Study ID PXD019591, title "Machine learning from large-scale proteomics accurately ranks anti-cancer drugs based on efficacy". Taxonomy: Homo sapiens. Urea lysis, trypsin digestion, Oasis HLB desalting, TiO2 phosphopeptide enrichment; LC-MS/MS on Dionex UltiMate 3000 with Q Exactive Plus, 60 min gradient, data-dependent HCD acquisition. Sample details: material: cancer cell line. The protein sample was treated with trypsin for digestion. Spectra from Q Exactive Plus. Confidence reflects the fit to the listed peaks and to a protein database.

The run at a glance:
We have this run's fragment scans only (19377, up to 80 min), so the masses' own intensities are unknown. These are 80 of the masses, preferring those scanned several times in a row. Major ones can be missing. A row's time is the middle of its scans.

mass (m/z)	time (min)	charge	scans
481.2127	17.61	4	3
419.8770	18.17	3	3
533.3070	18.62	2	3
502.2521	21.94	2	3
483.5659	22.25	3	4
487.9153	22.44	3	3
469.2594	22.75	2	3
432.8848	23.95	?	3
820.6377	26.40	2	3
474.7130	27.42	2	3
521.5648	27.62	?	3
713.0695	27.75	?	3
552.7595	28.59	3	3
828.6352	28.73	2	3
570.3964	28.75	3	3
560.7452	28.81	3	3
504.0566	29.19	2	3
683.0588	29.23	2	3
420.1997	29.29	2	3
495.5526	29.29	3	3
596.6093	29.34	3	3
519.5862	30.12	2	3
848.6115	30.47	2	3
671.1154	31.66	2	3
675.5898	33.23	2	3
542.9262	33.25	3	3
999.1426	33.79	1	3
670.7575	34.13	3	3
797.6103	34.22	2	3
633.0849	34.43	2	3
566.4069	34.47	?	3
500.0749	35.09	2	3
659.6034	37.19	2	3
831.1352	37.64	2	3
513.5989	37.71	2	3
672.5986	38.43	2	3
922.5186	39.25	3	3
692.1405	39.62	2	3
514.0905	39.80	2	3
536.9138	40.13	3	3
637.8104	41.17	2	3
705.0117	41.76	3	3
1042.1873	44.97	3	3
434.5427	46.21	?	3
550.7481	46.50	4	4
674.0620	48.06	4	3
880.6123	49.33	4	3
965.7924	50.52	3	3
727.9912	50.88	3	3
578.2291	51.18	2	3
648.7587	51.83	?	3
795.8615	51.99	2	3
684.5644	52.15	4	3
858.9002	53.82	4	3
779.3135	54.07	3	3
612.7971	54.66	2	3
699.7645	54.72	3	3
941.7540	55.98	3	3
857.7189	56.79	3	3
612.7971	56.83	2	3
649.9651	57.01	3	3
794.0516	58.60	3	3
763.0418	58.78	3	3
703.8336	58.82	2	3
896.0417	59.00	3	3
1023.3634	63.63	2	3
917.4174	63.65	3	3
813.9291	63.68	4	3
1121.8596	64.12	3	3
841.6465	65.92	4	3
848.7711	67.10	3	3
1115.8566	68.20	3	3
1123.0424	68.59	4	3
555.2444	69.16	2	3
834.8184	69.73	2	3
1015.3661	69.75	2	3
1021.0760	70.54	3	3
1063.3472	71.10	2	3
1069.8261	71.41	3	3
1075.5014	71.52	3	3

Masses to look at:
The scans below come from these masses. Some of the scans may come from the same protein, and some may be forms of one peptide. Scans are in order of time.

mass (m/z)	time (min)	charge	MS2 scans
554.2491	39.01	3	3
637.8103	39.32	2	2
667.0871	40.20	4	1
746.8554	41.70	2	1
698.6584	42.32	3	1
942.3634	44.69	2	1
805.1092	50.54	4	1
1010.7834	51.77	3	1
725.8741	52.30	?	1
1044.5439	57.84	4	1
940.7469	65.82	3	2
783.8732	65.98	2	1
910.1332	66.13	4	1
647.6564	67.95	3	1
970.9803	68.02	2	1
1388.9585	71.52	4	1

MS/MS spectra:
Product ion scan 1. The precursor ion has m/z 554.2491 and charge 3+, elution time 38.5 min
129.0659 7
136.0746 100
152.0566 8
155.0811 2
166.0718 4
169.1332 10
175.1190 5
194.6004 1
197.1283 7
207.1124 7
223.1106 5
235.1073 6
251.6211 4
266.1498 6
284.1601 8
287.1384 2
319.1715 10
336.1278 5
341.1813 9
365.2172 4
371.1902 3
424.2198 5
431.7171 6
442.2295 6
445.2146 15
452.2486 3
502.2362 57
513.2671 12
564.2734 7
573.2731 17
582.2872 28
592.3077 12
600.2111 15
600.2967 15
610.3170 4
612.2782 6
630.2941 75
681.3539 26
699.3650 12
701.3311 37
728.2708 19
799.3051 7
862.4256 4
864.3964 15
Suggested sequence: PVSSAASVYAGAGGS(ph)GSR, probability 95%
From: Keratin, type I cytoskeletal 18 (KRT18, P05783) (or a close relative)
Assignments: 175.1190: y1 | 319.1715: y3 | 600.2111: y6 | 336.1278: y7 2+ | 728.2708: y8 | 799.3051: y9 | 197.1283: b2 | 284.1601: b3 | 371.1902: b4 | 442.2295: b5 | 513.2671: b6 | 600.2967: b7 | 699.3650: b8 | 862.4256: b9 | 194.6004: y4-H3PO4 2+ | 445.2146: y5-H3PO4 | 223.1106: y5-H3PO4 2+ | 502.2362: y6-H3PO4 | 251.6211: y6-H3PO4 2+ | 573.2731: y7-H3PO4 | 287.1384: y7-H3PO4 2+ | 630.2941: y8-H3PO4 | 701.3311: y9-H3PO4 | 864.3964: y10-H3PO4 | 266.1498: b3-H2O | 424.2198: b5-H2O | 582.2872: b7-H2O | 681.3539: b8-H2O | 169.1332: a2 | 129.0659: int. AG | 207.1124: int. YA-CO | 235.1073: int. YA | 136.0746: imm. Y

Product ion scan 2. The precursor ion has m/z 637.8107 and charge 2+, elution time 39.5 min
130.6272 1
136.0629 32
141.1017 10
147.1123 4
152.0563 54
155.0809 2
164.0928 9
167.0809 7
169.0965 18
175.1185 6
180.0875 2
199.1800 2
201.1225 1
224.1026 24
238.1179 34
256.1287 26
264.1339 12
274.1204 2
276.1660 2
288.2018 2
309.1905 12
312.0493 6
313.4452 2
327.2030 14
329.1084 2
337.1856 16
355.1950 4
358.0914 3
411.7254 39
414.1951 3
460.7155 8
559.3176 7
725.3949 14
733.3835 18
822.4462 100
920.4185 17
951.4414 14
Suggested sequence: PASVPPS(ph)PSLSR, probability 98%
From: Glycogen [starch] synthase, muscle (GYS1, P13807)
Assignments: 175.1185: y1 | 559.3176: y5 | 920.4185: y8 | 460.7155: y8 2+ | 169.0965: b2 | 256.1287: b3 | 355.1950: b4 | 725.3949: y7-H3PO4 | 822.4462: y8-H3PO4 | 411.7254: y8-H3PO4 2+ | 238.1179: b3-H2O | 337.1856: b4-H2O | 141.1017: a2 | 327.2030: a4 | 201.1225: int. SL

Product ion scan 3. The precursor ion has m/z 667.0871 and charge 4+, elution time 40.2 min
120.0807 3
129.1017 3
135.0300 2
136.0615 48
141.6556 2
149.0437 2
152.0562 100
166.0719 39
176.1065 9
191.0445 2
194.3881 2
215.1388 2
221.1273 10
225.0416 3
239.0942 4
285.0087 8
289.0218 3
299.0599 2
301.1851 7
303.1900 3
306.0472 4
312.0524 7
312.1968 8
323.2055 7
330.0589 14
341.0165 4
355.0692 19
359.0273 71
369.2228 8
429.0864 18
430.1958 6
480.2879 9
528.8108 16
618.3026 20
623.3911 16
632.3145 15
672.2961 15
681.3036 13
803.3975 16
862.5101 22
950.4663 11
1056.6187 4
Suggested sequence: FTPPAESGS(ph)PSKETLPPPAAPPKPGK, probability 25%; FT(ph)PPAESGSPSKETLPPPAAPPKPGK, probability 10%; FTPPAESGSPSKET(ph)LPPPAAPPKPGK, probability 5%; FTPPAESGSPS(ph)KETLPPPAAPPKPGK, probability 5%; something unlisted, probability 55%
From: Ras-associated and pleckstrin homology domains-containing protein 1 (RAPH1, Q70E73), if the peptide is right
Assignments (top candidate): 301.1851: y3 | 623.3911: y6 | 312.1968: y6 2+ | 862.5101: y9 | 480.2879: y10 2+ | 1056.6187: y11 | 528.8108: y11 2+ | 129.1017: y1-H2O | 221.1273: a2 | 120.0807: imm. F

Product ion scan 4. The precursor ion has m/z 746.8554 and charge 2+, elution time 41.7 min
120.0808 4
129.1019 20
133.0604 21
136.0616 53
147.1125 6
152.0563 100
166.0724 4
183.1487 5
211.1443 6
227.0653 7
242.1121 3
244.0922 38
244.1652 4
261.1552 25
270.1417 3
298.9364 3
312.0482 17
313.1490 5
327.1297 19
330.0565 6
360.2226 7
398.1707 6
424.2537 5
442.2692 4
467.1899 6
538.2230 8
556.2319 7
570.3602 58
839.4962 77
Suggested sequence: DQTAS(ph)APATPLVNK, probability 60%; DQT(ph)ASAPATPLVNK, probability 30%
From: Cordon-bleu protein-like 1 (COBLL1, Q53SF7)
Assignments (top candidate): 147.1125: y1 | 261.1552: y2 | 360.2226: y3 | 570.3602: y5 | 839.4962: y8 | 244.0922: b2 | 129.1019: y1-H2O | 227.0653: b2-NH3 | 327.1297: b3-H2O | 398.1707: b4-H2O | 556.2319: b6-H3PO4 | 183.1487: int. PL-CO | 211.1443: int. PL | 270.1417: int. PAT | 424.2537: int. PLVN

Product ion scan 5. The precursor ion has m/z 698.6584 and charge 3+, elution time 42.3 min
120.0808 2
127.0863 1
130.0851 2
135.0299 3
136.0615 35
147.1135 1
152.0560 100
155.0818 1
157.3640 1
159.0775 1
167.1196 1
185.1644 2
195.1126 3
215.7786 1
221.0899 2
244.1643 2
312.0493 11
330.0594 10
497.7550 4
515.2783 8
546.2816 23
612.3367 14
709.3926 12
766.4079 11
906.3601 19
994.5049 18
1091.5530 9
Suggested sequence: VPASETS(ph)PGPPPMGPPPPSSK, probability 70%; VPASET(ph)SPGPPPMGPPPPSSK, probability 10%; VPAS(ph)ETSPGPPPMGPPPPSSK, probability 10%
From: Steroid receptor RNA activator 1 (SRA1, Q9HD15)
Assignments (top candidate): 147.1135: y1 | 515.2783: y5 | 612.3367: y6 | 709.3926: y7 | 766.4079: y8 | 994.5049: y10 | 497.7550: y10 2+ | 1091.5530: y11 | 546.2816: y11 2+ | 906.3601: b9 | 130.0851: y1-NH3 | 127.0863: int. PG-CO | 155.0818: int. PG | 159.0775: int. AS | 167.1196: int. PP-CO | 195.1126: int. PP

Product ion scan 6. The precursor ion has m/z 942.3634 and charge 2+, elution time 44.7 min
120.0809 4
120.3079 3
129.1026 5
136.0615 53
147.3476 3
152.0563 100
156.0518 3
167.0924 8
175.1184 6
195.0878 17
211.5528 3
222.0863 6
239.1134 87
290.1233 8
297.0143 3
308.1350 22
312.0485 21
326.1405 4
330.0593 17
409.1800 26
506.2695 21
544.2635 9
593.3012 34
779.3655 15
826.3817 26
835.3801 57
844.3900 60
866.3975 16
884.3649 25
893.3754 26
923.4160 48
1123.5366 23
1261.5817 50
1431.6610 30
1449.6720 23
Suggested sequence: THST(ph)SS(ph)SLGSGESPFSR, probability 25%; THS(ph)TSS(ph)SLGSGESPFSR, probability 25%; THSTS(ph)S(ph)SLGSGESPFSR, probability 20%; THST(ph)S(ph)SSLGSGESPFSR, probability 5%; something unlisted, probability 25%
From: Protein NDRG3 (NDRG3, Q9UGV2)
Assignments (top candidate): 175.1184: y1 | 506.2695: y4 | 593.3012: y5 | 779.3655: y7 | 866.3975: y8 | 923.4160: y9 | 1123.5366: y11 | 239.1134: b2 | 326.1405: b3 | 308.1350: b3-H2O | 409.1800: b4-H3PO4 | 893.3754: prec-H3PO4 2+ | 120.0809: imm. F

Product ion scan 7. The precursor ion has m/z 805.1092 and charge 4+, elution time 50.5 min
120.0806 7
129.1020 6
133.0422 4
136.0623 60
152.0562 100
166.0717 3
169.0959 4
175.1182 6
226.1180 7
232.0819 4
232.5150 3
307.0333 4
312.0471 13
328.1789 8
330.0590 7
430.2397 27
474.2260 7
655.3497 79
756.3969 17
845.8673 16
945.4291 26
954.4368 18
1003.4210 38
Suggested sequence: RAELGS(ph)WSSQEHLEWEPAC(cam)QTPQPSAR, probability 20%; RAELGSWS(ph)SQEHLEWEPAC(cam)QTPQPSAR, probability 20%; RAELGSWSS(ph)QEHLEWEPAC(cam)QTPQPSAR, probability 20%; something unlisted, probability 40%
From: Kinesin-like protein KIFC3 (KIFC3, Q9BVG8), if the peptide is right
Assignments (top candidate): 175.1182: y1 | 430.2397: y4 | 655.3497: y6 | 328.1789: y6 2+ | 756.3969: y7 | 845.8673: b14 2+ | 1003.4210: b16 2+ | 945.4291: y16-NH3 2+ | 954.4368: b16-H3PO4 2+ | 169.0959: int. PA | 226.1180: int. PQ | 133.0422: imm. C(cam)

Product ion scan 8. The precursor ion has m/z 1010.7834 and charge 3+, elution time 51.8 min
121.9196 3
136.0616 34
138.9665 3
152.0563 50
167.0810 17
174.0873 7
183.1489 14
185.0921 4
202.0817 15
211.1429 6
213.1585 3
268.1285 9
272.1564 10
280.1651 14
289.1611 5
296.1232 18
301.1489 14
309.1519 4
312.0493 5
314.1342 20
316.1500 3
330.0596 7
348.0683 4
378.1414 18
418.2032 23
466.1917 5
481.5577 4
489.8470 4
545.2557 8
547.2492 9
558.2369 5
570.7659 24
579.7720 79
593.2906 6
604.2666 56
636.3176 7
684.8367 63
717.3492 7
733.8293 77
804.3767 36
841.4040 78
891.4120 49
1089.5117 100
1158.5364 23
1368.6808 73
Suggested sequence: NSVDTATSSSLSTPSEPLS(ph)PTSSLGEERN, probability 99%
From: Glycogen [starch] synthase, muscle (GYS1, P13807)
Assignments: 289.1611: y2 | 418.2032: y3 | 547.2492: y4 | 604.2666: y5 | 717.3492: y6 | 804.3767: y7 | 891.4120: y8 | 1089.5117: y10 | 545.2557: y10 2+ | 733.8293: y13 2+ | 202.0817: b2 | 301.1489: b3 | 1158.5364: y11-H3PO4 | 579.7720: y11-H3PO4 2+ | 636.3176: y12-H3PO4 2+ | 1368.6808: y13-H3PO4 | 684.8367: y13-H3PO4 2+ | 841.4040: y16-H3PO4 2+ | 174.0873: a2 | 167.0810: int. PS-H2O | 183.1489: int. PL-CO | 185.0921: int. PS | 211.1429: int. PL | 296.1232: int. PSE-H2O | 314.1342: int. PSE | 316.1500: int. VDT | 378.1414: int. PLS(ph)

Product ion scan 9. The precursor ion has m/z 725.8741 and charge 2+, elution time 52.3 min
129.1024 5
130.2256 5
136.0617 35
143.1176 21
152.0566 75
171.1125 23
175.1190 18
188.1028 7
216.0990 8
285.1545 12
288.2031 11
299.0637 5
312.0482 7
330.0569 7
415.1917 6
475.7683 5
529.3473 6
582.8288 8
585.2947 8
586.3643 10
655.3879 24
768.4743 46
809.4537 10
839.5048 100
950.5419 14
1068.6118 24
Suggested sequence: AVNTQALS(ph)GAGILR, probability 99%
From: Sorting nexin-2 (SNX2, O60749)
Assignments: 175.1190: y1 | 288.2031: y2 | 529.3473: y5 | 586.3643: y6 | 171.1125: b2 | 285.1545: b3 | 585.2947: b6 | 655.3879: y7-H3PO4 | 768.4743: y8-H3PO4 | 839.5048: y9-H3PO4 | 1068.6118: y11-H3PO4 | 143.1176: a2 | 188.1028: int. NT-CO | 216.0990: int. NT | 415.1917: int. NTQA

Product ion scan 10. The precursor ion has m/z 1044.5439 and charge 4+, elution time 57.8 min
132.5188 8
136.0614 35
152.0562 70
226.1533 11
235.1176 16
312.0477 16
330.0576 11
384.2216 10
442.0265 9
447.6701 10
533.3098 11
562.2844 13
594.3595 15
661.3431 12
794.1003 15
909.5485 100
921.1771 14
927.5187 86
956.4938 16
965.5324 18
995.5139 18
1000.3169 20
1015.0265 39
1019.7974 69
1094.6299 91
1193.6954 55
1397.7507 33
Suggested sequence: KPGTPLPPPATS(ph)PSSPRPLS(ph)PVPHVNNVVNAPLSINIPR, probability 15%; KPGTPLPPPATSPSS(ph)PRPLS(ph)PVPHVNNVVNAPLSINIPR, probability 15%; KPGTPLPPPATS(ph)PSS(ph)PRPLSPVPHVNNVVNAPLSINIPR, probability 10%; something unlisted, probability 60%
From: Serine/threonine-protein phosphatase 2A regulatory subunit B'' subunit alpha (PPP2R3A, Q06190), if the peptide is right
Assignments (top candidate): 909.5485: y8 | 1094.6299: y10 | 1193.6954: y11 | 927.5187: y17 2+ | 226.1533: b2 | 384.2216: b4 | 594.3595: b6 | 1397.7507: b15-H3PO4 | 235.1176: int. PH | 661.3431: int. PHVNNV

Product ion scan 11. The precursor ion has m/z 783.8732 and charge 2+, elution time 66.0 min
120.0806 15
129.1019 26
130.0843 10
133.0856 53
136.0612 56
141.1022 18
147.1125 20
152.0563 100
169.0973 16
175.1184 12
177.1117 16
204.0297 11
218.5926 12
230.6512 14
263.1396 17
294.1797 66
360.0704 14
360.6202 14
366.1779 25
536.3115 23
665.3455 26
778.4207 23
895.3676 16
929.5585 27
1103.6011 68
Suggested sequence: APNT(ph)PDILEIEFK, probability 99%
From: Argininosuccinate synthase (ASS1, P00966)
Assignments: 147.1125: y1 | 294.1797: y2 | 536.3115: y4 | 665.3455: y5 | 778.4207: y6 | 1103.6011: y9 | 169.0973: b2 | 129.1019: y1-H2O | 130.0843: y1-NH3 | 366.1779: b4-H3PO4 | 141.1022: a2 | 120.0806: imm. F

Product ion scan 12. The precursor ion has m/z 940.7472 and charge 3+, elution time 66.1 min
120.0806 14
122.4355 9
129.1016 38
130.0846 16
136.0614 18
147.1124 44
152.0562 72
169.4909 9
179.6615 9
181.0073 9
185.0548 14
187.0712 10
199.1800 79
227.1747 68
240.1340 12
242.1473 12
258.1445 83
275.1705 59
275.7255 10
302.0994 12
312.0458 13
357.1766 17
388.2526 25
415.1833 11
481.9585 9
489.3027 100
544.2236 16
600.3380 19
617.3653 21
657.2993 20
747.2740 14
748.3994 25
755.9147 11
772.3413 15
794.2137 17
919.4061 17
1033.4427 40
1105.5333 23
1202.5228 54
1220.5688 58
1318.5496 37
Suggested sequence: LLEDGEDFNLGDALDSS(ph)NSMQTIQK, probability 50%; LLEDGEDFNLGDALDSSNS(ph)MQTIQK, probability 30%; LLEDGEDFNLGDALDS(ph)SNSMQTIQK, probability 20%
From: Keratin, type I cytoskeletal 18 (KRT18, P05783) (or a close relative)
Assignments (top candidate): 147.1124: y1 | 275.1705: y2 | 388.2526: y3 | 489.3027: y4 | 617.3653: y5 | 748.3994: y6 | 1318.5496: y11 | 227.1747: b2 | 657.2993: b6 | 772.3413: b7 | 919.4061: b8 | 1033.4427: b9 | 129.1016: y1-H2O | 130.0846: y1-NH3 | 258.1445: y2-NH3 | 600.3380: y5-NH3 | 1105.5333: y10-H3PO4 | 1220.5688: y11-H3PO4 | 199.1800: a2 | 187.0712: int. GE | 242.1473: int. IQ | 302.0994: int. EDG | 357.1766: int. LGDA | 415.1833: int. LEDG | 120.0806: imm. F

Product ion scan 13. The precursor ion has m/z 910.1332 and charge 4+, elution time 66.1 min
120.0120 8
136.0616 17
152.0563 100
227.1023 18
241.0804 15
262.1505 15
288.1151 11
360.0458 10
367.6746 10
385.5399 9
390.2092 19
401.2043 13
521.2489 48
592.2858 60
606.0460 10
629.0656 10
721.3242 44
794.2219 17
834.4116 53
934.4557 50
Suggested sequence: VT(ph)DALPEPEPPGAMAASEDEEEEEEALEAMQSR, probability 50%; VTDALPEPEPPGAMAAS(ph)EDEEEEEEALEAMQSR, probability 10%; something unlisted, probability 40%
From: Charged multivesicular body protein 3 (CHMP3, Q9Y3E7), if the peptide is right
Assignments (top candidate): 262.1505: y2 | 390.2092: y3 | 521.2489: y4 | 592.2858: y5 | 721.3242: y6 | 834.4116: y7 | 934.4557: b9-H3PO4 | 227.1023: int. PE

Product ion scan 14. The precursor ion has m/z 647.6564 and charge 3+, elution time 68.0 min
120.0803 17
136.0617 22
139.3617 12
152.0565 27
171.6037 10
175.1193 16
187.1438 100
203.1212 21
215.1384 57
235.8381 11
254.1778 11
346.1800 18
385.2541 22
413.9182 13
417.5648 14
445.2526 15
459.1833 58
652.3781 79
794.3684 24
Suggested sequence: TIMVLFADQATPTS(ph)PIR, probability 65%; TIMVLFADQATPT(ph)SPIR, probability 15%; something unlisted, probability 20%
From: Filamin-A (FLNA, P21333), if the peptide is right
Assignments (top candidate): 175.1193: y1 | 385.2541: y3 | 215.1384: b2 | 346.1800: b3 | 445.2526: b4 | 652.3781: y6-H3PO4 | 187.1438: a2 | 120.0803: imm. F

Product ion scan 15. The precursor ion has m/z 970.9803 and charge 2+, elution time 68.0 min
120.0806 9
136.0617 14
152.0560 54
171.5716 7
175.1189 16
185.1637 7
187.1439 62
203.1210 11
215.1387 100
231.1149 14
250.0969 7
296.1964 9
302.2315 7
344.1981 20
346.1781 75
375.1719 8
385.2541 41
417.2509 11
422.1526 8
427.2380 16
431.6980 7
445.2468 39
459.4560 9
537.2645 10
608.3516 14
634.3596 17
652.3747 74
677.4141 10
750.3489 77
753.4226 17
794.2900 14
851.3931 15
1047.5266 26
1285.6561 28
Suggested sequence: TIMVLFADQATPTS(ph)PIR, probability 95%
From: Filamin-A (FLNA, P21333)
Assignments: 175.1189: y1 | 385.2541: y3 | 750.3489: y6 | 851.3931: y7 | 215.1387: b2 | 346.1781: b3 | 445.2468: b4 | 652.3747: y6-H3PO4 | 753.4226: y7-H3PO4 | 1285.6561: y12-H3PO4 | 427.2380: b4-H2O | 187.1439: a2 | 417.2509: a4 | 203.1210: int. MV-CO | 231.1149: int. MV | 344.1981: int. IMV | 120.0806: imm. F

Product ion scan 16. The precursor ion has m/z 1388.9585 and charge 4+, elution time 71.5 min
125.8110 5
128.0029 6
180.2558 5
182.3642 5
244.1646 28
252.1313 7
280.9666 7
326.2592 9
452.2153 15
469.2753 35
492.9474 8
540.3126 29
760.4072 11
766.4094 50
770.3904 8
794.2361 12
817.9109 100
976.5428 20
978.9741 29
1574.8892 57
Suggested sequence: unknown

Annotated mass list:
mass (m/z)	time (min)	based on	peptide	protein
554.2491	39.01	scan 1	PVSSAASVYAGAGGS(ph)GSR	KRT18 (or a close relative)
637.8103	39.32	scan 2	PASVPPS(ph)PSLSR	GYS1
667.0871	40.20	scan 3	FTPPAESGS(ph)PSKETLPPPAAPPKPGK (only a guess)	RAPH1, if the peptide is right
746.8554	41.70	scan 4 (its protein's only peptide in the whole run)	DQTAS(ph)APATPLVNK (site uncertain)	COBLL1 (rests on one peptide)
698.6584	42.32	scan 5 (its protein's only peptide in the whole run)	VPASETS(ph)PGPPPMGPPPPSSK (site uncertain)	SRA1 (rests on one peptide)
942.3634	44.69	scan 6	THST(ph)SS(ph)SLGSGESPFSR (site uncertain)	NDRG3
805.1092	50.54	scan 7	RAELGS(ph)WSSQEHLEWEPAC(cam)QTPQPSAR (only a guess)	KIFC3, if the peptide is right
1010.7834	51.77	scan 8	NSVDTATSSSLSTPSEPLS(ph)PTSSLGEERN	GYS1
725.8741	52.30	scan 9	AVNTQALS(ph)GAGILR	SNX2
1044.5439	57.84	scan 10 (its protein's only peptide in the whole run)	KPGTPLPPPATS(ph)PSSPRPLS(ph)PVPHVNNVVNAPLSINIPR (only a guess)	PPP2R3A, if the peptide is right (rests on one peptide)
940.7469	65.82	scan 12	LLEDGEDFNLGDALDSS(ph)NSMQTIQK (site uncertain)	KRT18 (or a close relative)
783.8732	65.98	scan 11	APNT(ph)PDILEIEFK	ASS1
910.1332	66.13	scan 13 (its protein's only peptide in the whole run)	VT(ph)DALPEPEPPGAMAASEDEEEEEEALEAMQSR (only a guess)	CHMP3, if the peptide is right (rests on one peptide)
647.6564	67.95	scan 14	TIMVLFADQATPTS(ph)PIR (uncertain)	FLNA, if the peptide is right
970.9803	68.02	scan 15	TIMVLFADQATPTS(ph)PIR	FLNA
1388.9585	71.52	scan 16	no label	-

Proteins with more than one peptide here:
- Scans 1 and 12: 2 peptides of Keratin, type I cytoskeletal 18 (KRT18, P05783). These scans cover residues 28-45 and 383-407 of its 430 residues.
- Scans 2 and 8: 2 peptides of Glycogen [starch] synthase, muscle (GYS1, P13807). These scans cover residues 639-650 and 709-737 of its 737 residues.